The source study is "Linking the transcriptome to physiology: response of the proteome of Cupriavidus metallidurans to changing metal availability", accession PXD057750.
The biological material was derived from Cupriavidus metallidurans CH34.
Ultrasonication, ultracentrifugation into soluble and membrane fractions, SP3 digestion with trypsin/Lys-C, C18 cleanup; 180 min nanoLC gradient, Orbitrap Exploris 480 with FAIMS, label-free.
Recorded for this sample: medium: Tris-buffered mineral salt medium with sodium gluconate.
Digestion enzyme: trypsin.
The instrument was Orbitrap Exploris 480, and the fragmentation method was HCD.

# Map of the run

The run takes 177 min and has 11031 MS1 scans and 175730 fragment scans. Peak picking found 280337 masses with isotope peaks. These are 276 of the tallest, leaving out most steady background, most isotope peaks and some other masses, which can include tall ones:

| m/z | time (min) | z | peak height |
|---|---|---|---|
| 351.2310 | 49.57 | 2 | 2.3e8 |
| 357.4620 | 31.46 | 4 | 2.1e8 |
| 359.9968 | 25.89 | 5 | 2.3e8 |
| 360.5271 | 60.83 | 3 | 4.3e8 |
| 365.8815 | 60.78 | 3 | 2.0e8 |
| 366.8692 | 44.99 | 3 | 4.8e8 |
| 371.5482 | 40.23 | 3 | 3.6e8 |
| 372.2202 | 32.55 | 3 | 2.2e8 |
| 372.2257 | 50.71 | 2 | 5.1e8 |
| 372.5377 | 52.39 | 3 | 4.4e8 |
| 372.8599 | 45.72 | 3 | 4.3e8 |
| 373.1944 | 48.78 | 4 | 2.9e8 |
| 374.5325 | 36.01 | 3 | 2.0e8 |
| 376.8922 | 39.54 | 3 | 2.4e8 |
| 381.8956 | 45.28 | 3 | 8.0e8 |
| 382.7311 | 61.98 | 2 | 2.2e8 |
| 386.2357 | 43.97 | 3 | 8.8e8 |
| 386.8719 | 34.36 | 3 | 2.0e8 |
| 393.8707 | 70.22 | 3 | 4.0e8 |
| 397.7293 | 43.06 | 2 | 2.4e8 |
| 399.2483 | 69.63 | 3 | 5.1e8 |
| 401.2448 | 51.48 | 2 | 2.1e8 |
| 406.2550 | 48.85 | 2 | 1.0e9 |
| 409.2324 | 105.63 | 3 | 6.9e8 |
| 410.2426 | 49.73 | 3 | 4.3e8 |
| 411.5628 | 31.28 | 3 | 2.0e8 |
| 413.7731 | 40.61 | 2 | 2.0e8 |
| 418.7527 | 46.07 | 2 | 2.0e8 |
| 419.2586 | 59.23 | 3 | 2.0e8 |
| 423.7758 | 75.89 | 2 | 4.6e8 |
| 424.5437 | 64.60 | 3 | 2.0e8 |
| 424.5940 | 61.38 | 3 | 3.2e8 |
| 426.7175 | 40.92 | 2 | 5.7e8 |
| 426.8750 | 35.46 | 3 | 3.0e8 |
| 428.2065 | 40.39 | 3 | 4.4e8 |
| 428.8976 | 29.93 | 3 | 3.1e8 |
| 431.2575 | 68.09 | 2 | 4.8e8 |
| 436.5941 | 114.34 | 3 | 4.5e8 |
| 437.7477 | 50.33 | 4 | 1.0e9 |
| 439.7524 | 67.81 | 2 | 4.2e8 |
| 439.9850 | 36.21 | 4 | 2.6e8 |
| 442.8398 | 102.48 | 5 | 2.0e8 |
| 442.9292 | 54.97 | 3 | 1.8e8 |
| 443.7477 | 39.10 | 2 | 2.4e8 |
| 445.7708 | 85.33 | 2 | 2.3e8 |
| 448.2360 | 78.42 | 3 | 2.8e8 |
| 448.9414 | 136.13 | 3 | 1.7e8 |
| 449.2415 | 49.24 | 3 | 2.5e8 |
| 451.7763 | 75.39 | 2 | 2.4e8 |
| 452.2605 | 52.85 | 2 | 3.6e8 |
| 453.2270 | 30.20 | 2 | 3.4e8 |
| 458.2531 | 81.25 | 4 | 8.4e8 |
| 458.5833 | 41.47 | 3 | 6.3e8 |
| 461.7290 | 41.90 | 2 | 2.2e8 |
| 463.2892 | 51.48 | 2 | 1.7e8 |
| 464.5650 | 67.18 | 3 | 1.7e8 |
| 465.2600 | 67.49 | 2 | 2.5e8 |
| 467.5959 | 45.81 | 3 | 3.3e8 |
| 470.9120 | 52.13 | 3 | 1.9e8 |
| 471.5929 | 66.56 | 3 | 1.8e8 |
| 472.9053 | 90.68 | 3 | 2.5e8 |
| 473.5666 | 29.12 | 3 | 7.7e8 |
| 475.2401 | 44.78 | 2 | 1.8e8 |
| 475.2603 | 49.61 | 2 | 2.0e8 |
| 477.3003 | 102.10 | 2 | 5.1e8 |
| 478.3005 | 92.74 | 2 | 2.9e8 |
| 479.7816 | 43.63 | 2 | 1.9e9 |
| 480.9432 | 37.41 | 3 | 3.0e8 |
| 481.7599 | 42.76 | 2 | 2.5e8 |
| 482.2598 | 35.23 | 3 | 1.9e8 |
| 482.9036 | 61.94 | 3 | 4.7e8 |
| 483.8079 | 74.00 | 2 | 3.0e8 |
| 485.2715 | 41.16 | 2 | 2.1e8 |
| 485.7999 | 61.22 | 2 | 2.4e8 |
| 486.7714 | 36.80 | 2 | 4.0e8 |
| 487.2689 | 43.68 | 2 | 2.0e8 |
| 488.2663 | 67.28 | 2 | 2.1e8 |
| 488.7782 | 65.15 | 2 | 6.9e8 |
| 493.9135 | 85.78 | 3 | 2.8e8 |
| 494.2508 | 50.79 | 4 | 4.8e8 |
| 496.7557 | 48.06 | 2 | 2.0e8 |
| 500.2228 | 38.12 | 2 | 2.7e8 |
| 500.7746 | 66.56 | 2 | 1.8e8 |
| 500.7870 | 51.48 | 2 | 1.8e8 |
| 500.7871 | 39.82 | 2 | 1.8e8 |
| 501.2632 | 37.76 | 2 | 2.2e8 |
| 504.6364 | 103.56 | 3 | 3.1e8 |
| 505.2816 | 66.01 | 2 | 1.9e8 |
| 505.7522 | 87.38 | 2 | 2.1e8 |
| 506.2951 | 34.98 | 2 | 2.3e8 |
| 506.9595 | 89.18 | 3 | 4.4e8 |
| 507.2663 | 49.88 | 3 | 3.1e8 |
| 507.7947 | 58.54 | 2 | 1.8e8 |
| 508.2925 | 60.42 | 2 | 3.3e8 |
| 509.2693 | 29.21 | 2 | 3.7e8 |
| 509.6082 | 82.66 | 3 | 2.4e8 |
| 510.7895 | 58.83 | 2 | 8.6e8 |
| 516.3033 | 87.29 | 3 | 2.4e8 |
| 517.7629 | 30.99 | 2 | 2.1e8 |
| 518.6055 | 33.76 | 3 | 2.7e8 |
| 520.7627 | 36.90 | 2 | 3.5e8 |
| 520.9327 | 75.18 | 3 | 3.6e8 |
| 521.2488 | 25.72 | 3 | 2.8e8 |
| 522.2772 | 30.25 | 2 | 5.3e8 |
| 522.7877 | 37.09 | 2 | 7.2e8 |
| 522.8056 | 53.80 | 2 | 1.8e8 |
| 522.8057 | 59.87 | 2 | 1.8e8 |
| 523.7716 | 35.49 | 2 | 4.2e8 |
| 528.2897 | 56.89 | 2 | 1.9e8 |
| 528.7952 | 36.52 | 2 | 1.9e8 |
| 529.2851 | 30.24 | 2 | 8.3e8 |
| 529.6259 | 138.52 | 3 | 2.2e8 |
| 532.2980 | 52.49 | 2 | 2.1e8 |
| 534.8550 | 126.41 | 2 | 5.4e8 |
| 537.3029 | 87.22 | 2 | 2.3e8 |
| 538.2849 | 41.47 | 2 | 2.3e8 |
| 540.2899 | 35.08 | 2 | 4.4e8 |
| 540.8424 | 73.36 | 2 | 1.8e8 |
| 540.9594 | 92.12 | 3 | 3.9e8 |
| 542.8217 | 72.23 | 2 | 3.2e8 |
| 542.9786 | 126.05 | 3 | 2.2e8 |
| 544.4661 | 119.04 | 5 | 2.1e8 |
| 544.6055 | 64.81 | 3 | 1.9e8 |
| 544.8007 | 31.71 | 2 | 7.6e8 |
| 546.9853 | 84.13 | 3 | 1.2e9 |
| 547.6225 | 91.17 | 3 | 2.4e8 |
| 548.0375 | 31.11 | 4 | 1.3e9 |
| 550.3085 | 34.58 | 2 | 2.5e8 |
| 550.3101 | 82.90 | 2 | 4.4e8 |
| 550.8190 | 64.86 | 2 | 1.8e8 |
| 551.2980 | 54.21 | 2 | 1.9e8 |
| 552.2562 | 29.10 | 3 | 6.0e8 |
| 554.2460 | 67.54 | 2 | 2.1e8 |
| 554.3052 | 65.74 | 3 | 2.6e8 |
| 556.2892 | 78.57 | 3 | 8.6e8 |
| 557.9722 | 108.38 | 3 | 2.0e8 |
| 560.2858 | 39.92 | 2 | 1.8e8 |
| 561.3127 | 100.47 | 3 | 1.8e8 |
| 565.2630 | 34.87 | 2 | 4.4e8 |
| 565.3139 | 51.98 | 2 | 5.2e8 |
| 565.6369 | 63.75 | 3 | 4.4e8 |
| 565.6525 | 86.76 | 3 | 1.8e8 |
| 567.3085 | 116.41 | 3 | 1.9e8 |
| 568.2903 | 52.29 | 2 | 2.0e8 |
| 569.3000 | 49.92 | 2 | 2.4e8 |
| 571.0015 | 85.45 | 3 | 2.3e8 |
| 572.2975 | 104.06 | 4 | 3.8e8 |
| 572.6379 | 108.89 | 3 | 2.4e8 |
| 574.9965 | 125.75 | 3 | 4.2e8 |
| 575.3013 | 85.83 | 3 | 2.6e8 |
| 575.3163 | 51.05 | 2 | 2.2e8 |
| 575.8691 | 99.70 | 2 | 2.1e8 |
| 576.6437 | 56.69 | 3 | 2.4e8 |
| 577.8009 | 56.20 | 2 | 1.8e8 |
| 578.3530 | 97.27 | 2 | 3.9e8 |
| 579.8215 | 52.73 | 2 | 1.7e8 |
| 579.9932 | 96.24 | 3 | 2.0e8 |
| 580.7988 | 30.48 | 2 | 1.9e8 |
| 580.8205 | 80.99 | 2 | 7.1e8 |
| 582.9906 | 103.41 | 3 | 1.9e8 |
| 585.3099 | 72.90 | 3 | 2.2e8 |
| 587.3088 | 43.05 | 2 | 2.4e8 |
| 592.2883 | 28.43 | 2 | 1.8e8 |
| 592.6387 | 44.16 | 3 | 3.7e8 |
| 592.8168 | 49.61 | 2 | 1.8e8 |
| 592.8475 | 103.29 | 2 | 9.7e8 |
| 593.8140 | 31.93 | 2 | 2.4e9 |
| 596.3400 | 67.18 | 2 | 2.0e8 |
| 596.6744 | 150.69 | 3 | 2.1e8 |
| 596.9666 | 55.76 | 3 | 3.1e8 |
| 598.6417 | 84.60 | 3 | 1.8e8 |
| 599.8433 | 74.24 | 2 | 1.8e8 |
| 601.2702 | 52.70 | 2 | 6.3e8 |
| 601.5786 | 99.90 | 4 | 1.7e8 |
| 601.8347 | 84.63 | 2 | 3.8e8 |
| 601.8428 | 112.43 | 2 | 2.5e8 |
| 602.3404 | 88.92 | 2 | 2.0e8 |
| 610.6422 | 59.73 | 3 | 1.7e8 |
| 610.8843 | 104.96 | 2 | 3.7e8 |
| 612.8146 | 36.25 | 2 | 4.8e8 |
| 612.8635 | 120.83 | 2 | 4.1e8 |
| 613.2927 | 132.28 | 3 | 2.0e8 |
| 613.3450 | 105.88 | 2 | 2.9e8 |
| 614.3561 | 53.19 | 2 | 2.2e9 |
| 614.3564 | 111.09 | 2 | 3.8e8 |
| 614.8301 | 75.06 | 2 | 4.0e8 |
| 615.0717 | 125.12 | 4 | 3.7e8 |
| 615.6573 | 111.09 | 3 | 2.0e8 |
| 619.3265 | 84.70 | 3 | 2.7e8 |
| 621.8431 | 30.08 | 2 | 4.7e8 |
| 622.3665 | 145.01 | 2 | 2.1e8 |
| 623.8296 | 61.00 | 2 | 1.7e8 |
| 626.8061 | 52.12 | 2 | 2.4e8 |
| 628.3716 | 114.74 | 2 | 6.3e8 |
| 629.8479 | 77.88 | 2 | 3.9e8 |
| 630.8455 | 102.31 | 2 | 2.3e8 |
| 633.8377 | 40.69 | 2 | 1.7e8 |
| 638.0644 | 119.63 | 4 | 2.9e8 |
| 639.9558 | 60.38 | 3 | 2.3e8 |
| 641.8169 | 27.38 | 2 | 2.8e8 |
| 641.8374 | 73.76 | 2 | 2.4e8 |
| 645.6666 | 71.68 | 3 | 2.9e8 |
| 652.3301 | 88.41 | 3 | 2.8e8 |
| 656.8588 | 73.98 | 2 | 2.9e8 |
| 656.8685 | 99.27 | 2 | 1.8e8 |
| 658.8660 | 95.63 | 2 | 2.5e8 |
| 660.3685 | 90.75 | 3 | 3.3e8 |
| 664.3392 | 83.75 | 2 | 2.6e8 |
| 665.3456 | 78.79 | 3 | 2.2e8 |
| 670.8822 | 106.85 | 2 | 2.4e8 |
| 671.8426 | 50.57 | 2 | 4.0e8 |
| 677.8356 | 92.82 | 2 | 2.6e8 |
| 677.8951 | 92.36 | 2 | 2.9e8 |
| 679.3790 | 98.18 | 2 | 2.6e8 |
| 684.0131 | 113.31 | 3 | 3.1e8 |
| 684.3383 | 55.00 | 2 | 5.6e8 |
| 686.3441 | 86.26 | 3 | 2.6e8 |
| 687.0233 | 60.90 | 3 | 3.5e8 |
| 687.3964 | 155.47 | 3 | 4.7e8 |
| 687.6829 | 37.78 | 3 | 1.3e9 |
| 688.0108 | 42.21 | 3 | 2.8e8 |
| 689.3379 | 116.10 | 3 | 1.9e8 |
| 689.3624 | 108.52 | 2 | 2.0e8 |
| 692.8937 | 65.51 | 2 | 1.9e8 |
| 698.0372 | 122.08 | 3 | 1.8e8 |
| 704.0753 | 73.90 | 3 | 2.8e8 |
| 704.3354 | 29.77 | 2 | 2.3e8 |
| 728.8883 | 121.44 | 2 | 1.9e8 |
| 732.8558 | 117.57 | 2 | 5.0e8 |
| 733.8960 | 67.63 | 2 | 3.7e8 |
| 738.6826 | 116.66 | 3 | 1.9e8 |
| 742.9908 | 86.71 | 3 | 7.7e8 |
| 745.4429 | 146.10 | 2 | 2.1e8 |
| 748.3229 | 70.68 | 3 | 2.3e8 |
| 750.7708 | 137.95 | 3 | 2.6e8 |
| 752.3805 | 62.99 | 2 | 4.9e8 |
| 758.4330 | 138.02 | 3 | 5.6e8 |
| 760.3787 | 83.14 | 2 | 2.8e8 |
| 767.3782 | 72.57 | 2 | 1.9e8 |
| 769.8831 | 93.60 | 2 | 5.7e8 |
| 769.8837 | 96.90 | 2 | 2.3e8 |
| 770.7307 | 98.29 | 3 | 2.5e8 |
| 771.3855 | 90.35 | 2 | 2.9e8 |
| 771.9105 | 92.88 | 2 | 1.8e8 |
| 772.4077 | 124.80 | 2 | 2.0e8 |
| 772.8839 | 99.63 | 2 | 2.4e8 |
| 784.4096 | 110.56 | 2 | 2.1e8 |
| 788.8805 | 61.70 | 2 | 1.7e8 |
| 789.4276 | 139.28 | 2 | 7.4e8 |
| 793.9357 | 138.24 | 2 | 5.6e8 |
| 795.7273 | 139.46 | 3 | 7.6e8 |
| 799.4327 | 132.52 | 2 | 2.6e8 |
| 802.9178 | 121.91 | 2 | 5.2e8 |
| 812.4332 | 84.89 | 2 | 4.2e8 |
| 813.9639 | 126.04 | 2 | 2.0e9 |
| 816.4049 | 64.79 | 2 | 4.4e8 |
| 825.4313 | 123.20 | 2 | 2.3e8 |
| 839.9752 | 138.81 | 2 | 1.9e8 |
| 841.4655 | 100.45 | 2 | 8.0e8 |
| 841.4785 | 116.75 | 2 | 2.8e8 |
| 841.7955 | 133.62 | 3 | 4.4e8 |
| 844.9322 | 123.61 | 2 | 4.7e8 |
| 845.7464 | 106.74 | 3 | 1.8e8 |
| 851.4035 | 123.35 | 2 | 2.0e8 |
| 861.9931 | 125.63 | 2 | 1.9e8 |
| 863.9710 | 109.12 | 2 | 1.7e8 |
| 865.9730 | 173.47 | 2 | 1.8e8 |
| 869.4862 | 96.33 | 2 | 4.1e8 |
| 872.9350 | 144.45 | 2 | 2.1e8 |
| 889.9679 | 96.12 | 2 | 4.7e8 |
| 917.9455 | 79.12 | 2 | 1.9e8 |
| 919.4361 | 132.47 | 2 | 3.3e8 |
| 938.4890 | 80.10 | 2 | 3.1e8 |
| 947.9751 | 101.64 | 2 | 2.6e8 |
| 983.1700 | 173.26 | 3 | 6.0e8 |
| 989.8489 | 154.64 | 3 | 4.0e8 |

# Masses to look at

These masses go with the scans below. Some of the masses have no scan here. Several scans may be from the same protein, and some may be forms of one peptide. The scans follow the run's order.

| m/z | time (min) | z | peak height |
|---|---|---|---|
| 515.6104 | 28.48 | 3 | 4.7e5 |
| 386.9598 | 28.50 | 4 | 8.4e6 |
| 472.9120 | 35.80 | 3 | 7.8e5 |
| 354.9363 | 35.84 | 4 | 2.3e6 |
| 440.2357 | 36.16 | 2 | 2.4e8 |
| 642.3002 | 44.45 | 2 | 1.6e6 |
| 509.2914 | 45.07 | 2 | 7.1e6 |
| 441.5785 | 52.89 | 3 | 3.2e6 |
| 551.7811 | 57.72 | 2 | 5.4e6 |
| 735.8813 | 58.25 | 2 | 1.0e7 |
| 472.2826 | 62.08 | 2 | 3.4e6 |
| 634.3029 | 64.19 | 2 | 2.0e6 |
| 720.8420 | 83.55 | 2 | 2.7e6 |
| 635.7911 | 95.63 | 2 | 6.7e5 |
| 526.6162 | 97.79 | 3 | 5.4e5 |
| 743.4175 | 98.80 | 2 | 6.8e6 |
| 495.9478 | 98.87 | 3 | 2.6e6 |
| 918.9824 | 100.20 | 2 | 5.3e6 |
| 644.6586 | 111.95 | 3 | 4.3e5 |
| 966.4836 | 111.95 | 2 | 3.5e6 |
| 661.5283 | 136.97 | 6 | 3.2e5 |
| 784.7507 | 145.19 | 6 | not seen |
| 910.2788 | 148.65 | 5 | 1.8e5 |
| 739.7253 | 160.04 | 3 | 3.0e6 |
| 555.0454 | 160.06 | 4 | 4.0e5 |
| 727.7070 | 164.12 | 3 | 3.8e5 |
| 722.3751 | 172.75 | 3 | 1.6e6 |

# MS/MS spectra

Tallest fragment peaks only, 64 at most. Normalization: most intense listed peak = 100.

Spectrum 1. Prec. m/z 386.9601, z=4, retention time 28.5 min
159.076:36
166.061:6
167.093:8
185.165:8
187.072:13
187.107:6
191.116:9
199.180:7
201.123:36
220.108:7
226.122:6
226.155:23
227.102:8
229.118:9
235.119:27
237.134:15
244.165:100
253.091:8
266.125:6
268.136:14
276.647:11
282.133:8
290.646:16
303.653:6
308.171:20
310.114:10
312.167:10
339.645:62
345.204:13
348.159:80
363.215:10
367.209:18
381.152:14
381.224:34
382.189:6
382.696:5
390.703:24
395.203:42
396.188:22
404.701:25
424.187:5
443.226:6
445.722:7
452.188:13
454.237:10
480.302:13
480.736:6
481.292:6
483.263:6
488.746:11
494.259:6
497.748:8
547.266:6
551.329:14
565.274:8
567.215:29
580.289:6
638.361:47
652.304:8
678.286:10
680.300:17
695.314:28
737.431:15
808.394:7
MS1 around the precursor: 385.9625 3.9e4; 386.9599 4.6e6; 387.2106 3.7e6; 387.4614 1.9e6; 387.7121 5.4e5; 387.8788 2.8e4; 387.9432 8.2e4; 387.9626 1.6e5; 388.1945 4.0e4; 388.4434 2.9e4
Labelled peaks: 244.165 (y(2) +PK), 381.224 (y(3) +H), 191.116 (y(3)++), 551.329 (y(5) +AV), 638.361 (y(6) +S), 737.431 (y(7) +V), 443.226 (b(5)), 580.289 (b(6) +H), 290.646 (b(6)++), 695.314 (b(7) +D), 348.159 (b(7)++), 808.394 (b(8) +I), 404.701 (b(8)++), 454.237 (b(9)++ +V), 497.748 (b(10)++ +S), 226.155 (y(2)-H2O), 363.215 (y(3)-H2O), 226.122 (b(2)-H2O), 227.102 (b(2)-NH3), 282.133 (b(6)-NH3++), 678.286 (b(7)-NH3), 339.645 (b(7)-NH3++), 396.188 (b(8)-NH3++), 445.722 (b(9)-NH3++), 488.746 (b(10)-H2O++), 382.696 (precursor-NH3++++), 159.076 (internal-SA), 187.072 (internal-DA), 187.107 (internal-VS), 201.123 (internal-DI-CO), 229.118 (internal-DI), 235.119 (internal-HP), 237.134 (internal-VH), 253.091 (internal-HD), 266.125 (internal-AGH), 308.171 (internal-AVH), 310.114 (internal-GHD), 381.152 (internal-AGHD), 395.203 (internal-SAVH)
Plausible peptides:
1. KDAAGHDIVSAVHPK - 99%

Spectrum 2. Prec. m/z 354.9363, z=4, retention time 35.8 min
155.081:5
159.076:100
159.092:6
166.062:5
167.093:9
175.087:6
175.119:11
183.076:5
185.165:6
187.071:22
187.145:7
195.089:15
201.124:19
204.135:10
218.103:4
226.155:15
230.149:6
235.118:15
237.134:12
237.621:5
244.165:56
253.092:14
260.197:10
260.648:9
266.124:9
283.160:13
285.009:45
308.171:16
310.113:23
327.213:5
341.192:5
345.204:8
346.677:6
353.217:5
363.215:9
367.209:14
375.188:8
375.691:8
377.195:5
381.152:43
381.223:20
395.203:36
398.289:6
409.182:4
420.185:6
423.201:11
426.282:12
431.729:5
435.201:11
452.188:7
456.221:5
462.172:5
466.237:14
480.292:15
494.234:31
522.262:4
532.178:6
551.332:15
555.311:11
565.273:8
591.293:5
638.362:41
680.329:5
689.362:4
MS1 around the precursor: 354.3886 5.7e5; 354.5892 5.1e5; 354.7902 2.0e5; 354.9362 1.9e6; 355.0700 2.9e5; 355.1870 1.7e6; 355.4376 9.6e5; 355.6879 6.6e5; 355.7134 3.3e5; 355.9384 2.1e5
Relative to scan 1, this peptide measures about 128.10 Da lighter. The peaks in common include scan 1's y(2), y(3), y(5) and y(6). Moved by the same mass: that scan's b(6) to 452.188 (b(5) here).
Labelled peaks: 244.165 (y(2) +PK), 381.223 (y(3) +H), 480.292 (y(4) +V), 551.332 (y(5) +A), 638.362 (y(6) +S), 187.071 (b(2) +DA), 452.188 (b(5) +AGH), 226.155 (y(2)-H2O), 363.215 (y(3)-H2O), 159.076 (a(2)), 266.124 (internal-AGH), 308.171 (internal-AVH), 310.113 (internal-GHD), 381.152 (internal-AGHD), 395.203 (internal-SAVH), 423.201 (internal-GHDI)
Plausible peptides:
1. DAAGHDIVSAVHPK - 99%

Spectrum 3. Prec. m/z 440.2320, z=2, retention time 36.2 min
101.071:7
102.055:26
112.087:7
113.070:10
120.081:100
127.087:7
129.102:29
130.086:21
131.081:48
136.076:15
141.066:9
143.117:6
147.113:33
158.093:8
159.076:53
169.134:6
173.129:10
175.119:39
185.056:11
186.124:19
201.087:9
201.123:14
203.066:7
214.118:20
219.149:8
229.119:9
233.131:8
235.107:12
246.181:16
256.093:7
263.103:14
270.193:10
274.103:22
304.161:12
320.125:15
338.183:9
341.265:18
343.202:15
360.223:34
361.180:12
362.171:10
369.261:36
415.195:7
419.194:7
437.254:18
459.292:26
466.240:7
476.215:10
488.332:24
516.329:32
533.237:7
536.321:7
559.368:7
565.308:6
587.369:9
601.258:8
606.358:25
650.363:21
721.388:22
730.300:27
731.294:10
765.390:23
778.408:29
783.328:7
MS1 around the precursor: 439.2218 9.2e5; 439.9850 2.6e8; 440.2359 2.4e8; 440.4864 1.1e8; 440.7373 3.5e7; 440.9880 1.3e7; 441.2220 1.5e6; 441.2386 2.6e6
Labelled peaks: 147.113 (y(1) +K), 246.181 (y(2) +V), 360.223 (y(3) +N), 459.292 (y(4) +V), 606.358 (y(5) +F), 721.388 (y(6) +D), 778.408 (y(7) +G), 159.076 (b(2) +TG), 274.103 (b(3) +D), 129.102 (y(1)-H2O), 130.086 (y(1)-NH3), 141.066 (b(2)-H2O), 256.093 (b(3)-H2O), 131.081 (a(2)), 186.124 (internal-VN-CO), 214.118 (internal-VN), 235.107 (internal-DF-CO), 263.103 (internal-DF), 320.125 (internal-GDF), 362.171 (internal-DFV), 419.194 (internal-GDFV), 476.215 (internal-DFVN), 120.081 (immonium F)
Plausible peptides:
1. TGDFVNVK - 99%

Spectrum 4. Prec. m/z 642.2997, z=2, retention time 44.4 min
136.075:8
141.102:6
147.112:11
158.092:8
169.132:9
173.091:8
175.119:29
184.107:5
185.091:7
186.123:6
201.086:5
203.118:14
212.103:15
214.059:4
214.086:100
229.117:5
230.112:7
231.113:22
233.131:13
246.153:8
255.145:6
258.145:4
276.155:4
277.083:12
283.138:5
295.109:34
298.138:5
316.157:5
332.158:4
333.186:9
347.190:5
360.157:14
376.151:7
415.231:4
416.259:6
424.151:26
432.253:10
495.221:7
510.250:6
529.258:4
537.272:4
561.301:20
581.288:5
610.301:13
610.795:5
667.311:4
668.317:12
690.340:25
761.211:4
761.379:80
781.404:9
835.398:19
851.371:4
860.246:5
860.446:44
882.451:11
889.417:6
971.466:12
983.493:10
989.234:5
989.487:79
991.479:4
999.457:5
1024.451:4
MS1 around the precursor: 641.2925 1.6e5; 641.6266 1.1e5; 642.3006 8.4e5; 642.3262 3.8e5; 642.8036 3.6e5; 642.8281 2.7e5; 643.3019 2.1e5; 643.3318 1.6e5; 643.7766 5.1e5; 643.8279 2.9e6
Labelled peaks: 175.119 (y(1) +R), 246.153 (y(2) +A), 333.186 (y(3) +S), 432.253 (y(4) +V), 561.301 (y(5) +E), 690.340 (y(6) +E), 761.379 (y(7) +A), 860.446 (y(8) +V), 989.487 (y(9) +E), 295.109 (b(2) +FM[+15.9949]), 424.151 (b(3) +E), 158.092 (y(1)-NH3), 316.157 (y(3)-NH3), 415.231 (y(4)-NH3), 971.466 (y(9)-H2O), 231.113 (b(2)-CH4SO), 360.157 (b(3)-CH4SO), 610.301 (precursor-CH4SO++), 173.091 (internal-AE-CO), 201.086 (internal-AE), 229.117 (internal-EV), 258.145 (internal-VSA), 277.083 (internal-M[+15.9949]E), 376.151 (internal-M[+15.9949]EV)
Plausible peptides:
1. FM[+15.9949]EVAEEVSAR - 99%
Likely also present: AGTATTLSAYAEK, charge 2, m/z 642.33; its peaks: 147.112 (y(1)), 230.112 (b(3)), 276.155 (y(2)), 347.190 (y(3)), 581.288 (y(5)), 781.404 (y(7)), 882.451 (y(8))

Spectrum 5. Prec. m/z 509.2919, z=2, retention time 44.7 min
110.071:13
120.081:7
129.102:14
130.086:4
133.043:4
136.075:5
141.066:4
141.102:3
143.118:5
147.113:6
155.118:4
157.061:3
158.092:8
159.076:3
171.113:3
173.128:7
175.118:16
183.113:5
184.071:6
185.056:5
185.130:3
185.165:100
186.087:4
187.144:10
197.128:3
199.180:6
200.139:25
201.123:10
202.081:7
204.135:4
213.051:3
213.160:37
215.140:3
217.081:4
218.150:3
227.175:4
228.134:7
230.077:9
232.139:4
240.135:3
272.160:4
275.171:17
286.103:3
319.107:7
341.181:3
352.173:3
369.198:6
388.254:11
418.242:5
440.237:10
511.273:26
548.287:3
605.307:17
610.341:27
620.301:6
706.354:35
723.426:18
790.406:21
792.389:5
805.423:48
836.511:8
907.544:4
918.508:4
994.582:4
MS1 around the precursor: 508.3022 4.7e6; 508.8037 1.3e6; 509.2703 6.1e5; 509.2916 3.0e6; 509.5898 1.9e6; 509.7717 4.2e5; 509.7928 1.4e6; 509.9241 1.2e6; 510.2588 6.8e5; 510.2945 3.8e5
Labelled peaks: 147.113 (y(1) +K), 218.150 (y(2) +A), 275.171 (y(3) +G), 388.254 (y(4) +L), 548.287 (y(5) +C[+57.0215]), 605.307 (y(6) +G), 706.354 (y(7) +T), 805.423 (y(8) +V), 918.508 (y(9) +I), 213.160 (b(2) +VI), 129.102 (y(1)-H2O), 130.086 (y(1)-NH3), 200.139 (y(2)-H2O), 201.123 (y(2)-NH3), 185.165 (a(2)), 141.066 (internal-TG-H2O), 143.118 (internal-LG-CO), 159.076 (internal-TG), 171.113 (internal-LG), 319.107 (internal-TGC[+57.0215]), 133.043 (immonium C(cam))
Plausible peptides:
1. VIVTGC[+57.0215]LGAK - 99%
Likely also present: NDSSESALIVAAHGR, charge 3, m/z 509.59; its peaks: 175.118 (y(1)), 230.077 (b(2)), 232.139 (y(2)), 369.198 (y(3)), 440.237 (y(4)), 511.273 (y(5)), 610.341 (y(6)), 723.426 (y(7)), 836.511 (y(8)), 907.544 (y(9)), 994.582 (y(10))

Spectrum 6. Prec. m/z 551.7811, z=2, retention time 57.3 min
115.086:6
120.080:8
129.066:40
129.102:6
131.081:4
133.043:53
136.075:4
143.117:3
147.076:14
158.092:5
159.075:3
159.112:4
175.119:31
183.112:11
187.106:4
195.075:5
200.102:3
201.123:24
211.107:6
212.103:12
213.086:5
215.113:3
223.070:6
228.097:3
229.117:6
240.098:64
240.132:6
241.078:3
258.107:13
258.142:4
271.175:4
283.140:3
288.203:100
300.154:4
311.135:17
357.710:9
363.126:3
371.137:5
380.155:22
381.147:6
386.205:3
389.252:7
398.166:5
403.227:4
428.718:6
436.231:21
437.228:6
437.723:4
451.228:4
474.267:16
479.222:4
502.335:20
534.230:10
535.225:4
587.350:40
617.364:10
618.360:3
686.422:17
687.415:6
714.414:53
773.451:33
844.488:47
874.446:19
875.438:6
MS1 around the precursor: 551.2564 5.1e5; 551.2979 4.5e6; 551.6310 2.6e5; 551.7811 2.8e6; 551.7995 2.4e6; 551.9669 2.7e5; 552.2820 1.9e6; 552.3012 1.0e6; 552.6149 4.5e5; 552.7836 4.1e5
Labelled peaks: 175.119 (y(1) +R), 288.203 (y(2) +I), 389.252 (y(3) +T), 502.335 (y(4) +L), 617.364 (y(5) +D), 714.414 (y(6) +P), 357.710 (y(6)++), 874.446 (y(7) +C[+57.0215]), 437.723 (y(7)++), 229.117 (b(2) +EV), 158.092 (y(1)-NH3), 271.175 (y(2)-NH3), 428.718 (y(7)-H2O++), 211.107 (b(2)-H2O), 371.137 (b(3)-H2O), 201.123 (a(2)), 133.043 (immonium C(cam))
Plausible peptides:
1. EVC[+57.0215]PDLTIR - 99%
Likely also present: EQASVIADIR, charge 2, m/z 551.30; its peaks: 258.107 (b(2)), 403.227 (y(3)), 474.267 (y(4)), 587.350 (y(5)), 686.422 (y(6)), 773.451 (y(7)), 844.488 (y(8))

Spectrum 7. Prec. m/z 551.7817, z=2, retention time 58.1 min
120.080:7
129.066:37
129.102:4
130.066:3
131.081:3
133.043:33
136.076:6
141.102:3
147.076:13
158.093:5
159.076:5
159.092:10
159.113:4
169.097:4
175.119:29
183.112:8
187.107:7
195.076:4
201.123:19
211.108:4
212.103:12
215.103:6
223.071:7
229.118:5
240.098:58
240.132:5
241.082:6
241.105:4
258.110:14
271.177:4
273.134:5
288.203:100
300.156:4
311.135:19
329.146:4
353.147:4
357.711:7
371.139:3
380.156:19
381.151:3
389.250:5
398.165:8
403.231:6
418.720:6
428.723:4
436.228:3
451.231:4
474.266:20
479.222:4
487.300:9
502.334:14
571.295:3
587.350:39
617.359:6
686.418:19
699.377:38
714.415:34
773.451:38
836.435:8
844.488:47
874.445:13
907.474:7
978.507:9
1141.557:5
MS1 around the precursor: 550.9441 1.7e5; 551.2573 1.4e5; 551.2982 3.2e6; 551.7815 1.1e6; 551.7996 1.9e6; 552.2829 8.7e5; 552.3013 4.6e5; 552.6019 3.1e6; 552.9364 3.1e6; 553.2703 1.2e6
Same precursor as scan 6. Shared peaks include that scan's y(1), y(2), y(3), y(4), y(5), y(6), y(6)++ and y(7).
Labelled peaks: 175.119 (y(1) +R), 288.203 (y(2) +I), 389.250 (y(3) +T), 502.334 (y(4) +L), 617.359 (y(5) +D), 714.415 (y(6) +P), 357.711 (y(6)++), 874.445 (y(7) +C[+57.0215]), 229.118 (b(2) +EV), 158.093 (y(1)-NH3), 271.177 (y(2)-NH3), 428.723 (y(7)-H2O++), 211.108 (b(2)-H2O), 371.139 (b(3)-H2O), 201.123 (a(2)), 133.043 (immonium C(cam))
Plausible peptides:
1. EVC[+57.0215]PDLTIR - 99%
Likely also present: EQASVIADIR, charge 2, m/z 551.30; its peaks: 258.110 (b(2)), 329.146 (b(3)), 403.231 (y(3)), 474.266 (y(4)), 587.350 (y(5)), 686.418 (y(6)), 773.451 (y(7)), 844.488 (y(8))

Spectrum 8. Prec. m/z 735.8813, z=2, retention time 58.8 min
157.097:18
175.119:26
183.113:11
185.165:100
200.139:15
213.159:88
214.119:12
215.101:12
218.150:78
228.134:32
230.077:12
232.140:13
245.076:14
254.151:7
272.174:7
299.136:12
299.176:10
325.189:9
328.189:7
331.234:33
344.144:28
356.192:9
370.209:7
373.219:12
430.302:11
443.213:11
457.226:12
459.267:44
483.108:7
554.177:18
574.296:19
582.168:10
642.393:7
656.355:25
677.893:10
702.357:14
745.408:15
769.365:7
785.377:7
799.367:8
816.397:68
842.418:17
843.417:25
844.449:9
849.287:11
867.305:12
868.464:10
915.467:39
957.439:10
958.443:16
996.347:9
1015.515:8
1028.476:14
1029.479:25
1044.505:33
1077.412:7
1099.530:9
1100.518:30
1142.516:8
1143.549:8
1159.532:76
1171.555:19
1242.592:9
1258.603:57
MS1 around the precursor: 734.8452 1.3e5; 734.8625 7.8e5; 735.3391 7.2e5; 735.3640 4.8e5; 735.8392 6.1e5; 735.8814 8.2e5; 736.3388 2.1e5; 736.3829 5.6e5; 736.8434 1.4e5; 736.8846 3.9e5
Labelled peaks: 175.119 (y(1) +R), 232.140 (y(2) +G), 459.267 (y(5) +GGI), 574.296 (y(6) +D), 702.357 (y(7) +Q), 816.397 (y(8) +N), 915.467 (y(9) +V), 1044.505 (y(10) +E), 1159.532 (y(11) +D), 1258.603 (y(12) +V), 213.159 (b(2) +VL), 799.367 (y(8)-NH3), 1142.516 (y(11)-NH3), 185.165 (a(2)), 214.119 (internal-VN), 215.101 (internal-VD), 230.077 (internal-DGG), 245.076 (internal-DE), 328.189 (internal-LVD), 344.144 (internal-VDE), 443.213 (internal-VDEV), 457.226 (internal-LVDE)
Plausible peptides:
1. VLVDEVNQDGGIGR - 99%
Likely also present: GVAAAAADGEPWPTR, charge 2, m/z 734.86; its peaks: 157.097 (b(2)), 228.134 (b(3)), 370.209 (b(5)), 373.219 (y(3)), 656.355 (y(5)), 842.418 (y(7)), 957.439 (y(8)), 1028.476 (y(9))

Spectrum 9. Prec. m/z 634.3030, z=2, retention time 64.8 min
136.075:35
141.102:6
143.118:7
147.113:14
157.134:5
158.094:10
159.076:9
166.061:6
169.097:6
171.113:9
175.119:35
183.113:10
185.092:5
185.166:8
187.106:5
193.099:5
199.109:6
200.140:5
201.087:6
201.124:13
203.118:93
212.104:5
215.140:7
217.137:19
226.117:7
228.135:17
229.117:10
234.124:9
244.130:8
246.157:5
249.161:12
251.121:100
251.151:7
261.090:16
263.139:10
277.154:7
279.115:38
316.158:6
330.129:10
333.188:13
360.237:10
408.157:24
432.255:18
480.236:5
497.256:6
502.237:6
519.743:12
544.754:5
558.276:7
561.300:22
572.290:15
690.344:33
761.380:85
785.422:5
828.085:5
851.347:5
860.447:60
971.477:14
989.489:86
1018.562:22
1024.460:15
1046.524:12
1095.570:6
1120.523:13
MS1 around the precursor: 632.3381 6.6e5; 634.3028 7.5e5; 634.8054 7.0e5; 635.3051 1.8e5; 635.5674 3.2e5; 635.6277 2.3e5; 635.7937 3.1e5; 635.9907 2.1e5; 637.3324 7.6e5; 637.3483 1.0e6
Relative to scan 4, the neutral mass is about 15.99 Da lighter. Shared peaks include that scan's y(2), y(3), y(4), y(5), y(6), y(7), y(8) and y(9). Moved by the same mass: scan 4's b(2) to 279.115, b(3) to 408.157.
Labelled peaks: 175.119 (y(1) +R), 246.157 (y(2) +A), 333.188 (y(3) +S), 432.255 (y(4) +V), 561.300 (y(5) +E), 690.344 (y(6) +E), 761.380 (y(7) +A), 860.447 (y(8) +V), 989.489 (y(9) +E), 1120.523 (y(10) +M), 279.115 (b(2) +FM), 408.157 (b(3) +E), 158.094 (y(1)-NH3), 316.158 (y(3)-NH3), 971.477 (y(9)-H2O), 251.121 (a(2)), 143.118 (internal-VA-CO), 159.076 (internal-SA), 169.097 (internal-VS-H2O), 171.113 (internal-VA), 187.106 (internal-VS), 201.087 (internal-AE), 201.124 (internal-EV-CO), 229.117 (internal-EV), 261.090 (internal-ME), 330.129 (internal-AEE)
Plausible peptides:
1. FMEVAEEVSAR - 99%

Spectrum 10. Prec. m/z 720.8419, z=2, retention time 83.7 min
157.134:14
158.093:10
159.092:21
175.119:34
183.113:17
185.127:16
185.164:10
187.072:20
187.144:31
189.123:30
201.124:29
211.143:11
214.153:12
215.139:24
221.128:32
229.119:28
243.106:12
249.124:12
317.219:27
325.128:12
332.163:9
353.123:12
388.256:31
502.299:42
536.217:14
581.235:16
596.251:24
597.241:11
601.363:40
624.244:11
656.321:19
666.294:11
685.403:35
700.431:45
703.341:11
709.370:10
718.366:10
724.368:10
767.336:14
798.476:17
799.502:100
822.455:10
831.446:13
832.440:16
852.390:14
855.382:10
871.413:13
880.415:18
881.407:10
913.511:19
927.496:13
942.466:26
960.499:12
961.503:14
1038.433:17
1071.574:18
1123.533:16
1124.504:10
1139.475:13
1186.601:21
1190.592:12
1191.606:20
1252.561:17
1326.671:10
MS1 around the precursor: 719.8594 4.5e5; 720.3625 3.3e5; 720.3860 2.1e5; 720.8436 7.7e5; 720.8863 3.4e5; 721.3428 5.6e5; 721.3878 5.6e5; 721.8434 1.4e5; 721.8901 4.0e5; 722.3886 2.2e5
Labelled peaks: 189.123 (y(2) +VA), 215.139 (b(2) +IT), 767.336 (b(8)), 880.415 (b(9) +L), 1252.561 (b(12) +WGE), 187.144 (a(2)), 159.092 (immonium W)
Plausible peptides:
1. ITGADGHDLWGEVA - 80%

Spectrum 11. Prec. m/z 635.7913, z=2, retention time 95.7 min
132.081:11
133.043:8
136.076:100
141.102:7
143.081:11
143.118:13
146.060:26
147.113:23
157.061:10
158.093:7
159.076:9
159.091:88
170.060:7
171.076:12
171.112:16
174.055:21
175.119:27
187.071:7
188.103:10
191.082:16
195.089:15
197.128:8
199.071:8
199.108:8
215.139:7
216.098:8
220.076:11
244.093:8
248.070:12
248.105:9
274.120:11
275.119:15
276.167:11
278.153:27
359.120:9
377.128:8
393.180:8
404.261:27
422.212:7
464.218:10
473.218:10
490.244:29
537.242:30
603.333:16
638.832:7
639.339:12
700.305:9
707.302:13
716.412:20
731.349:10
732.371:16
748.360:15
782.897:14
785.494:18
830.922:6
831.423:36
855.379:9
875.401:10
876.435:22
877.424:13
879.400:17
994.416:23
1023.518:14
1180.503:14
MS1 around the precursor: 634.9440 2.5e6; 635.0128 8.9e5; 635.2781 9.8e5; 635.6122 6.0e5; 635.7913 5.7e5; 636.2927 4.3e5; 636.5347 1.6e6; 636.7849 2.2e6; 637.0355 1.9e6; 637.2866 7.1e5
Labelled peaks: 175.119 (y(1) +R), 490.244 (y(4) +PSM), 603.333 (y(5) +I), 716.412 (y(6) +I), 876.435 (y(7) +C[+57.0215]), 1023.518 (y(8) +F), 248.070 (b(2) +C[+57.0215]S), 158.093 (y(1)-NH3), 473.218 (y(4)-NH3), 377.128 (b(3)-H2O), 133.043 (a(1)), 220.076 (a(2))
Plausible peptides:
1. C[+57.0215]SFC[+57.0215]IIPSMR - 99%

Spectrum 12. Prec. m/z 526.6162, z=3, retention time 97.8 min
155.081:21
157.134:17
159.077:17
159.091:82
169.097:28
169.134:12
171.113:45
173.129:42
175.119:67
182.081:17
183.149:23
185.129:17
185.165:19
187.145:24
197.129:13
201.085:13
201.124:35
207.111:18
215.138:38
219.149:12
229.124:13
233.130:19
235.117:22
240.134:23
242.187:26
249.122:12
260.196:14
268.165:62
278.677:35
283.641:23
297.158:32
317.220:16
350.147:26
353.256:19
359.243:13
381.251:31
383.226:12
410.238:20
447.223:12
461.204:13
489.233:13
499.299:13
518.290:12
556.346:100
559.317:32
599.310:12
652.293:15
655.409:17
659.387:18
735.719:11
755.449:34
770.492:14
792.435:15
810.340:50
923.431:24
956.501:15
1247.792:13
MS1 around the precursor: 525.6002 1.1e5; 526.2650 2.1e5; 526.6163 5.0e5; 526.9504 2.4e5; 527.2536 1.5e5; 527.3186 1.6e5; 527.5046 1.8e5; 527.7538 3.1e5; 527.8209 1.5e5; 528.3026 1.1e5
Labelled peaks: 260.196 (y(2) +IK), 317.220 (y(3) +G), 556.346 (y(6) +PAA), 278.677 (y(6)++), 655.409 (y(7) +V), 410.238 (y(12)+++), 235.117 (b(2) +PH), 350.147 (b(3) +D), 810.340 (b(7)), 923.431 (b(8) +L), 242.187 (y(2)-H2O), 240.134 (internal-PAA), 268.165 (internal-VPA), 297.158 (internal-PAAG), 381.251 (internal-LVPA), 461.204 (internal-DPFT)
Plausible peptides:
1. PHDPFTDLVPAAGIK - 99%

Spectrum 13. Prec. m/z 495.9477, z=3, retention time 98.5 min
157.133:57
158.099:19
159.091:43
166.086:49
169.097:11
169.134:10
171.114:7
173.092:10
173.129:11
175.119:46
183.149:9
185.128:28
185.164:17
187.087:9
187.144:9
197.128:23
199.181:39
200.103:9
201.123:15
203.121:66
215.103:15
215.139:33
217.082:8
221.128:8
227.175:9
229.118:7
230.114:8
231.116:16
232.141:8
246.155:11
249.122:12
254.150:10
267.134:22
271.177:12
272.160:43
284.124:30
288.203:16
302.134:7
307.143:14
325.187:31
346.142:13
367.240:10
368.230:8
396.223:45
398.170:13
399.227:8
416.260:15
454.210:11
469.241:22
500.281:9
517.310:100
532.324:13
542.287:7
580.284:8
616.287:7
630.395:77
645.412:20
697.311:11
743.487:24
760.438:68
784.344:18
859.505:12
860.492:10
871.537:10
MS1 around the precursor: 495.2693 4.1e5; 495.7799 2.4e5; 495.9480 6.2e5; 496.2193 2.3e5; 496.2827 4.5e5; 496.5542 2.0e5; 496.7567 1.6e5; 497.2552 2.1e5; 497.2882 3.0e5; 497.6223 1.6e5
Labelled peaks: 175.119 (y(1) +R), 288.203 (y(2) +L), 416.260 (y(3) +Q), 517.310 (y(4) +T), 630.395 (y(5) +I), 743.487 (y(6) +I), 871.537 (y(7) +Q), 185.128 (b(2) +AL), 399.227 (b(4) +VD), 271.177 (y(2)-NH3), 500.281 (y(4)-NH3), 157.133 (a(2)), 284.124 (internal-VDS-H2O), 302.134 (internal-VDS)
Plausible peptides:
1. ALVDSEQIITQLR - 99%
Likely also present: MVDIIMIR, charge 2, m/z 495.78; its peaks: 231.116 (b(2)), 346.142 (b(3)), 532.324 (y(4)), 645.412 (y(5)), 760.438 (y(6)), 859.505 (y(7))

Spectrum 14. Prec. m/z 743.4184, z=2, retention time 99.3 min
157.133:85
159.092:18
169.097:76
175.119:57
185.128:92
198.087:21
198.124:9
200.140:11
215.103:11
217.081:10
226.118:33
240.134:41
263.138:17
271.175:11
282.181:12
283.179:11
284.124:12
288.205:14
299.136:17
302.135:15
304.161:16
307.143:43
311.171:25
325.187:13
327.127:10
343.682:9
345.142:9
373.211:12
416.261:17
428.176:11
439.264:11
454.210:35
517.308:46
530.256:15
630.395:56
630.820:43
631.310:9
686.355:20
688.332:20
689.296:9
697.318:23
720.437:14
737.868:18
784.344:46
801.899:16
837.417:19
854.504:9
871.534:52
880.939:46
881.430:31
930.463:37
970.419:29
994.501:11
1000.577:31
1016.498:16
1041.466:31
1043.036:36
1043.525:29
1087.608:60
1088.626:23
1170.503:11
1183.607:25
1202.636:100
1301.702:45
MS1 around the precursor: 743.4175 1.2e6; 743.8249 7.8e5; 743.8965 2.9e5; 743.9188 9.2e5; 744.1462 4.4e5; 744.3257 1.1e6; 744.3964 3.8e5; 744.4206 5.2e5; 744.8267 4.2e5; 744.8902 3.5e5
The same neutral mass as scan 13, at another charge. Recurring here: scan 13's b(2), y(1), y(2), y(3), y(4), y(5) and y(7).
Labelled peaks: 175.119 (y(1) +R), 288.205 (y(2) +L), 416.261 (y(3) +Q), 517.308 (y(4) +T), 630.395 (y(5) +I), 871.534 (y(7) +QI), 1000.577 (y(8) +E), 1087.608 (y(9) +S), 1202.636 (y(10) +D), 1301.702 (y(11) +V), 185.128 (b(2) +AL), 271.175 (y(2)-NH3), 854.504 (y(7)-NH3), 157.133 (a(2)), 284.124 (internal-VDS-H2O), 302.135 (internal-VDS), 327.127 (internal-SEQ-H2O), 345.142 (internal-SEQ)
Plausible peptides:
1. ALVDSEQIITQLR - 99%
Likely also present: GSATEAWSGWFC[+57.0215]K, charge 2, m/z 743.82; its peaks: 307.143 (y(2)), 454.210 (y(3)), 784.344 (y(6)), 970.419 (y(7)), 1041.466 (y(8)), 1170.503 (y(9))

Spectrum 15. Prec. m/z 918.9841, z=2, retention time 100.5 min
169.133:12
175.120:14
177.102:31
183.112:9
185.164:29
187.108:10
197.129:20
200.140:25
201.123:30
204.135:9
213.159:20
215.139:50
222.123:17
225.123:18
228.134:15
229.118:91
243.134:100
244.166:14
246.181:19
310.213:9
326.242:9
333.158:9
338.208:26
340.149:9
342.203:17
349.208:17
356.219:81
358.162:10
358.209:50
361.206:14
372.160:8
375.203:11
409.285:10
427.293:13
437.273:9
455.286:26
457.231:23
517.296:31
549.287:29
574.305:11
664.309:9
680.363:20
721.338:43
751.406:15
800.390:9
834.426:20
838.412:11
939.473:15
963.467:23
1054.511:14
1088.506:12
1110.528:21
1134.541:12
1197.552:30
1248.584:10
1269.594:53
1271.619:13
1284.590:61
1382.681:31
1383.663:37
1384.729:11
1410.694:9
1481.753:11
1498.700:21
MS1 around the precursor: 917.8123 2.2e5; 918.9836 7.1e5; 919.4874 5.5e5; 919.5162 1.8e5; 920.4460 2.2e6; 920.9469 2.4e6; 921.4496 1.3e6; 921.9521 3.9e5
Labelled peaks: 246.181 (y(2) +VK), 361.206 (y(3) +D), 517.296 (y(5) +GV), 680.363 (y(6) +Y), 751.406 (y(7) +A), 939.473 (y(9) +TS), 1054.511 (y(10) +D), 1269.594 (y(12) +SQ), 1382.681 (y(13) +I), 1481.753 (y(14) +V), 243.134 (b(2) +EL), 356.219 (b(3) +L), 455.286 (b(4) +V), 225.123 (b(2)-H2O), 338.208 (b(3)-H2O), 437.273 (b(4)-H2O), 215.139 (a(2)), 427.293 (a(4)), 326.242 (internal-LLV)
Plausible peptides:
1. ELLVISQDTSAYGVDVK - 99%

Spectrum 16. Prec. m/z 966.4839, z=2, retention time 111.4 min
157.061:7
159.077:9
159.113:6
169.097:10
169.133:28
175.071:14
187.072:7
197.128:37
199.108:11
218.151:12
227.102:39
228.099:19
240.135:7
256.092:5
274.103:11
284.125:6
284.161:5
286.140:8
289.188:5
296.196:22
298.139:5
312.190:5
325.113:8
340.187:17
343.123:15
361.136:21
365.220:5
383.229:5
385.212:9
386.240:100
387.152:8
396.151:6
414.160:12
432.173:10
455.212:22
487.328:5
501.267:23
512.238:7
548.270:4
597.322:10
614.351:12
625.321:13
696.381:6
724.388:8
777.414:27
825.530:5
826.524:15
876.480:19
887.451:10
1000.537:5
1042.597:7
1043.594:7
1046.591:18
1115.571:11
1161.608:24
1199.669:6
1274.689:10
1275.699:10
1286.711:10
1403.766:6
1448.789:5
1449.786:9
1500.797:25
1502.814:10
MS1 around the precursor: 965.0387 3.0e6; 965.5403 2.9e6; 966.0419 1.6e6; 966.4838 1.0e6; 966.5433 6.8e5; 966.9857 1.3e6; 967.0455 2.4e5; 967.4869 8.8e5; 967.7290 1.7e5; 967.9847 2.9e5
Labelled peaks: 218.151 (y(2) +AK), 289.188 (y(3) +A), 386.240 (y(4) +P), 501.267 (y(5) +D), 614.351 (y(6) +I), 777.414 (y(7) +Y), 876.480 (y(8) +V), 1046.591 (y(10) +GL), 1161.608 (y(11) +D), 1274.689 (y(12) +I), 1500.797 (y(14) +PE), 175.071 (b(2) +SS), 361.136 (b(4) +AD), 432.173 (b(5) +A), 597.322 (y(6)-NH3), 157.061 (b(2)-H2O), 228.099 (b(3)-H2O), 343.123 (b(4)-H2O), 414.160 (b(5)-H2O), 159.077 (internal-SA), 169.097 (internal-AP), 187.072 (internal-AD), 199.108 (internal-PE-CO), 227.102 (internal-PE), 240.135 (internal-PAA), 256.092 (internal-SAD-H2O), 274.103 (internal-SAD), 284.125 (internal-DAP), 286.140 (internal-IDG), 298.139 (internal-APE), 340.187 (internal-PEI), 455.212 (internal-PEID), 512.238 (internal-PEIDG), 625.321 (internal-PEIDGL), 1275.699 (y(12) M+1)
Plausible peptides:
1. SSADAPEIDGLVYIDPAAK - 99%

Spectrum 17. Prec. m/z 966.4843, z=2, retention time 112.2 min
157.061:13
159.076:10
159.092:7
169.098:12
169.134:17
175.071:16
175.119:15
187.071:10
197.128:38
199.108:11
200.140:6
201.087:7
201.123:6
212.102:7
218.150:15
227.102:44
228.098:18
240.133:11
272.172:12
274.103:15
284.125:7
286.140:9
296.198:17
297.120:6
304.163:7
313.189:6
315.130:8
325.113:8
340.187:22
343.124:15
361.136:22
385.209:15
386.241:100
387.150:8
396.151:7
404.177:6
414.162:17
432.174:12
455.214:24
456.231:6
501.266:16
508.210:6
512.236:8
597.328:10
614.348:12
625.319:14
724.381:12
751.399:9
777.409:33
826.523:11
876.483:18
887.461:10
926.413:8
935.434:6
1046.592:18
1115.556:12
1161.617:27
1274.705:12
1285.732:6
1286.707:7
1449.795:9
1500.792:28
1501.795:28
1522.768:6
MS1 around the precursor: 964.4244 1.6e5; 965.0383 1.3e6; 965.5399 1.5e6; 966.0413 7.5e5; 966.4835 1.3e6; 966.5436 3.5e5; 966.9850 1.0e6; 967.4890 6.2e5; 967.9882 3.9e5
Same precursor as scan 16. The peaks in common include that scan's y(5), y(6), y(7), y(8), y(10), y(11), y(12) and y(14).
Labelled peaks: 218.150 (y(2) +AK), 386.241 (y(4) +PA), 501.266 (y(5) +D), 614.348 (y(6) +I), 777.409 (y(7) +Y), 876.483 (y(8) +V), 1046.592 (y(10) +GL), 1161.617 (y(11) +D), 1274.705 (y(12) +I), 1500.792 (y(14) +PE), 175.071 (b(2) +SS), 361.136 (b(4) +AD), 432.174 (b(5) +A), 200.140 (y(2)-H2O), 201.123 (y(2)-NH3), 597.328 (y(6)-NH3), 157.061 (b(2)-H2O), 228.098 (b(3)-H2O), 343.124 (b(4)-H2O), 414.162 (b(5)-H2O), 404.177 (a(5)), 159.076 (internal-SA), 169.098 (internal-AP), 187.071 (internal-AD), 199.108 (internal-PE-CO), 227.102 (internal-PE), 240.133 (internal-PAA), 274.103 (internal-SAD), 284.125 (internal-DAP), 286.140 (internal-IDG), 340.187 (internal-PEI), 385.209 (internal-DGLV), 455.214 (internal-PEID), 512.236 (internal-PEIDG), 625.319 (internal-PEIDGL), 1501.795 (y(14) M+1)
Plausible peptides:
1. SSADAPEIDGLVYIDPAAK - 99%

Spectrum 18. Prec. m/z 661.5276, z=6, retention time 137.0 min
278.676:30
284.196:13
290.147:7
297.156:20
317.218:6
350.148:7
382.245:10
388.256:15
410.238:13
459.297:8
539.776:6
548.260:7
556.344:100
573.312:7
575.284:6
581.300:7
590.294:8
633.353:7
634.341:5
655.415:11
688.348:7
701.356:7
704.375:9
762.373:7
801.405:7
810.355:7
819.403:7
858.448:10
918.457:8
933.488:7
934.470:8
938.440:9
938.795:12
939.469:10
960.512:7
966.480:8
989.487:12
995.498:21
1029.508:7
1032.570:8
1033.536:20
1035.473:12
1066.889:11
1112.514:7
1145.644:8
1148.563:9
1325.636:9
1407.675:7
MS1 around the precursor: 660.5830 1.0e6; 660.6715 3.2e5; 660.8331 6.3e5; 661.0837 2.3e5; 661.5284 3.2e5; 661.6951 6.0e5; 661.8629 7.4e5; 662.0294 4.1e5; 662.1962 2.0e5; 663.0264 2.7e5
Against scan 12, the neutral mass is about 2386.30 Da heavier. The peaks in common include that scan's y(3), y(6), y(6)++ and y(7).
Labelled peaks: 317.218 (y(3) +GIK), 388.256 (y(4) +A), 459.297 (y(5) +A), 556.344 (y(6) +P), 278.676 (y(6)++), 655.415 (y(7) +V), 284.196 (b(3) +VLA), 1145.644 (b(12)), 573.312 (b(12)++), 297.156 (internal-PAAG), 350.148 (internal-PHD), 410.238 (internal-PAAGI)
Plausible peptides:
1. VLAVTGPHALGEVMQAVHTHLPKPHDPFTDLVPAAGIK - 60%

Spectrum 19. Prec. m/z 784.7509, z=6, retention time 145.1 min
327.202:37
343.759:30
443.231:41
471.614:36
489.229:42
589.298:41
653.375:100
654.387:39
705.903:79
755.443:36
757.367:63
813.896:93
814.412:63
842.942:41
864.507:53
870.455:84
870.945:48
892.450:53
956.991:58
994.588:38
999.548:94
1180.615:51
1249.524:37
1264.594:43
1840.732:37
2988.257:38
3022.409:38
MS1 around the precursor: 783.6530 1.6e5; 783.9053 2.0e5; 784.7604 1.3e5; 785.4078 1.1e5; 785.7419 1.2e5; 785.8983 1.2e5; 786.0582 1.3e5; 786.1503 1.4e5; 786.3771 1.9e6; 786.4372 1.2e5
Labelled peaks: 864.507 (y(7)), 705.903 (y(12)++), 755.443 (y(13)++ +V), 999.548 (y(17)++), 757.367 (b(12)++), 813.896 (b(13)++ +I), 870.455 (b(14)++ +I), 327.202 (internal-NVL)
Plausible peptides:
1. LHYVYPYPHVDEIIPLMNQGNVLPYLDVPLQHAHPDVLKR - 60%

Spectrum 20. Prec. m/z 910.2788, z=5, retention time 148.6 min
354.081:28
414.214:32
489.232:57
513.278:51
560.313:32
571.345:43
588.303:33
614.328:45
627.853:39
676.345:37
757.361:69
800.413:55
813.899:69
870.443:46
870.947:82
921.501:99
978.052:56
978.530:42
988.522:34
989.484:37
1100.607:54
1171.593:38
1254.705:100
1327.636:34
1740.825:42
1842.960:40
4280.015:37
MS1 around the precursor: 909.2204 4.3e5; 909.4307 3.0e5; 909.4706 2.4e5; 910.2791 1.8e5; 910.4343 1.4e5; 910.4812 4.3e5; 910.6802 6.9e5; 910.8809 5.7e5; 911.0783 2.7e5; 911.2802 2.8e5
Labelled peaks: 571.345 (y(5)), 1254.705 (y(11)), 627.853 (y(11)++), 921.501 (y(16)++), 978.052 (y(17)++ +L), 414.214 (b(3) +LHY), 513.278 (b(4) +V), 676.345 (b(5) +Y), 757.361 (b(12)++), 813.899 (b(13)++ +I), 870.443 (b(14)++ +I), 489.232 (internal-PYLD), 588.303 (internal-PYLDV), 870.947 (b(14)++ M+1)
Plausible peptides:
1. LHYVYPYPHVDEIIPLMNQGNVLPYLDVPLQHAHPDVLK - 90%

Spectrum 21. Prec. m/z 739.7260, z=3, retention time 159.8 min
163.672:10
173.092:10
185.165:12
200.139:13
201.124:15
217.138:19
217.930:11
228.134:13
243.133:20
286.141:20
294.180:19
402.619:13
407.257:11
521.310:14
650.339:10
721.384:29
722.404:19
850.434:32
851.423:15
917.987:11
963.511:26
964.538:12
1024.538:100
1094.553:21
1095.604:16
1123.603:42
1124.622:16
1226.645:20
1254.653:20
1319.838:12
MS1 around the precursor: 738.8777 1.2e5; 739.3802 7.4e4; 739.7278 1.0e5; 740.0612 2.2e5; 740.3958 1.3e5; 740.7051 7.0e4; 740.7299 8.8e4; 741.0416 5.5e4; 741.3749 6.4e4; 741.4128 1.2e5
Labelled peaks: 294.180 (y(2) +FK), 521.310 (y(4) +NL), 650.339 (y(5) +E), 721.384 (y(6) +A), 850.434 (y(7) +E), 963.511 (y(8) +L), 1094.553 (y(9) +M), 286.141 (b(3) +GDL), 1024.538 (b(10)), 1123.603 (b(11) +V), 1254.653 (b(12) +M), 1226.645 (a(12)), 200.139 (internal-NL-CO), 228.134 (internal-NL), 243.133 (internal-LE)
Plausible peptides:
1. GDLVSRPVAEVMLEAENLFK - 90%

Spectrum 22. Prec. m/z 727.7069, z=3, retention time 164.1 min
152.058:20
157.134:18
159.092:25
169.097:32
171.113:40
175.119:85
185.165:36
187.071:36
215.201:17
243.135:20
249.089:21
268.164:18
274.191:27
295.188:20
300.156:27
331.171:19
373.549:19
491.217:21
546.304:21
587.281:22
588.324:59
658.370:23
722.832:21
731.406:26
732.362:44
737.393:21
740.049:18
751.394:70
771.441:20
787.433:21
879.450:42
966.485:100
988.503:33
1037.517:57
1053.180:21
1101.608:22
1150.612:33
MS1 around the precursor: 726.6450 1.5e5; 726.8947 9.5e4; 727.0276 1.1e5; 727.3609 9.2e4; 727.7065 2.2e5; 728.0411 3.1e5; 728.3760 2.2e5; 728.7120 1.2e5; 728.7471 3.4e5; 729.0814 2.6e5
Labelled peaks: 175.119 (y(1) +R), 274.191 (y(2) +V), 588.324 (y(5) +GAW), 751.394 (y(6) +Y), 879.450 (y(7) +Q), 966.485 (y(8) +S), 1037.517 (y(9) +A), 1150.612 (y(10) +L), 249.089 (b(2) +M[+15.9949]T), 491.217 (b(4) +EL), 732.362 (b(7) +VAA), 171.113 (internal-VA), 187.071 (internal-GE), 243.135 (internal-EL), 300.156 (internal-LGE), 159.092 (immonium W)
Plausible peptides:
1. M[+15.9949]TELVAALGELASQYGAWVR - 99%

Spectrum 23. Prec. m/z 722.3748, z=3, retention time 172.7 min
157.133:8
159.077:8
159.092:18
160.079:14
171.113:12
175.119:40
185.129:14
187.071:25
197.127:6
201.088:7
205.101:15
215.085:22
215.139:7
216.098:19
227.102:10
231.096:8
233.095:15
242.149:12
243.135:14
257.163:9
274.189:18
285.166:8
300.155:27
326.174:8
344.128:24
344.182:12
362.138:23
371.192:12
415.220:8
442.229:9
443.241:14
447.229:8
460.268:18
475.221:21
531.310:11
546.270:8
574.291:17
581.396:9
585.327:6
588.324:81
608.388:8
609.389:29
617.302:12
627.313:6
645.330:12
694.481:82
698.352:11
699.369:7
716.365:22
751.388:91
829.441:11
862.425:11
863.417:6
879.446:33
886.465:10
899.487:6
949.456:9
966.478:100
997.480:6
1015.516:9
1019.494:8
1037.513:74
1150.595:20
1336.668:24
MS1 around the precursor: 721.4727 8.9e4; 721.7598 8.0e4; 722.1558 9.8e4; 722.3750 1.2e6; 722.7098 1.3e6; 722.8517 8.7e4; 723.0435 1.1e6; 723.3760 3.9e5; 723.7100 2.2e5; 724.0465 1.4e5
Relative to scan 22, this peptide measures about 16.00 Da lighter. Recurring here: that scan's y(1), y(2), y(5), y(6), y(7), y(8), y(9) and y(10). Shifted by that mass: that scan's b(2) to 233.095, b(4) to 475.221, b(7) to 716.365.
Labelled peaks: 175.119 (y(1) +R), 274.189 (y(2) +V), 460.268 (y(3) +W), 531.310 (y(4) +A), 588.324 (y(5) +G), 751.388 (y(6) +Y), 879.446 (y(7) +Q), 966.478 (y(8) +S), 1037.513 (y(9) +A), 1150.595 (y(10) +L), 1336.668 (y(12) +GE), 233.095 (b(2) +MT), 362.138 (b(3) +E), 475.221 (b(4) +L), 574.291 (b(5) +V), 645.330 (b(6) +A), 716.365 (b(7) +A), 829.441 (b(8) +L), 886.465 (b(9) +G), 1015.516 (b(10) +E), 257.163 (y(2)-NH3), 443.241 (y(3)-NH3), 862.425 (y(7)-NH3), 949.456 (y(8)-NH3), 1019.494 (y(9)-H2O), 215.085 (b(2)-H2O), 344.128 (b(3)-H2O), 627.313 (b(6)-H2O), 698.352 (b(7)-H2O), 205.101 (a(2)), 447.229 (a(4)), 157.133 (internal-AL-CO), 159.077 (internal-AS), 171.113 (internal-VA), 185.129 (internal-AL), 187.071 (internal-GE), 215.139 (internal-EL-CO), 216.098 (internal-SQ), 231.096 (internal-TE), 242.149 (internal-VAA), 243.135 (internal-EL), 300.155 (internal-LGE), 344.182 (internal-TEL), 371.192 (internal-ALGE), 159.092 (immonium W)
Plausible peptides:
1. MTELVAALGELASQYGAWVR - 99%

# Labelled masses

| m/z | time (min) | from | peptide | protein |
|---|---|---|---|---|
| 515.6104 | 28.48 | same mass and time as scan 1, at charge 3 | KDAAGHDIVSAVHPK | rimO |
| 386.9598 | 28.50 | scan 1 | KDAAGHDIVSAVHPK | rimO |
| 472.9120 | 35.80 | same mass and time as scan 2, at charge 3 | DAAGHDIVSAVHPK | rimO |
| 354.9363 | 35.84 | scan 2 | DAAGHDIVSAVHPK | rimO |
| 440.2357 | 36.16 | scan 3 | TGDFVNVK | rimO |
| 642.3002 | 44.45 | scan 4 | FM[+15.9949]EVAEEVSAR | rimO |
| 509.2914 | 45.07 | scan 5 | VIVTGC[+57.0215]LGAK | rimO |
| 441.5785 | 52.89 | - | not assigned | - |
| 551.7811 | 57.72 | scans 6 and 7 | EVC[+57.0215]PDLTIR | rimO |
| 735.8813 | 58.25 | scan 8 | VLVDEVNQDGGIGR | rimO |
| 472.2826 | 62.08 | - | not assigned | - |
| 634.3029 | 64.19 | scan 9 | FMEVAEEVSAR | rimO |
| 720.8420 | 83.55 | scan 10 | ITGADGHDLWGEVA (uncertain) | rimO, if the peptide is right |
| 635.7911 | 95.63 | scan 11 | C[+57.0215]SFC[+57.0215]IIPSMR | rimO |
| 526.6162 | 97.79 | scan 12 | PHDPFTDLVPAAGIK | rimO |
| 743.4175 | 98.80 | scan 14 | ALVDSEQIITQLR | rimO |
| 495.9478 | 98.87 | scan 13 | ALVDSEQIITQLR | rimO |
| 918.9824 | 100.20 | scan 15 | ELLVISQDTSAYGVDVK | rimO |
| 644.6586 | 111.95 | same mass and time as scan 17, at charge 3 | SSADAPEIDGLVYIDPAAK | rimO |
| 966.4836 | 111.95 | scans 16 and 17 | SSADAPEIDGLVYIDPAAK | rimO |
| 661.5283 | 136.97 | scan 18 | VLAVTGPHALGEVMQAVHTHLPKPHDPFTDLVPAAGIK (uncertain) | rimO, if the peptide is right |
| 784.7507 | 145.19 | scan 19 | LHYVYPYPHVDEIIPLMNQGNVLPYLDVPLQHAHPDVLKR (uncertain) | rimO, if the peptide is right |
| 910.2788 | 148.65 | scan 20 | LHYVYPYPHVDEIIPLMNQGNVLPYLDVPLQHAHPDVLK | rimO |
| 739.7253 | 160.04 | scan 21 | GDLVSRPVAEVMLEAENLFK | rimO |
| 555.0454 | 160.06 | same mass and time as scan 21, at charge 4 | GDLVSRPVAEVMLEAENLFK | rimO |
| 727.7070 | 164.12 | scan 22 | M[+15.9949]TELVAALGELASQYGAWVR | rimO |
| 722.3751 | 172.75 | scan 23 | MTELVAALGELASQYGAWVR | rimO |

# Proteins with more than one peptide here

- Scans 1, 2, 3, 4, 5, 6, 7, 8, 9, 11, 12, 13, 14, 15, 16, 17, 20, 21, 22 and 23: 15 peptides of Ribosomal protein uS12 methylthiotransferase RimO (rimO, Q1LNN2). These scans cover residues 23-35, 80-104, 128-142, 161-190, 195-211, 226-284, 304-312, 374-384, 396-428 and 435-442 of its 456 residues. Scans 10, 18 and 19 may belong here too.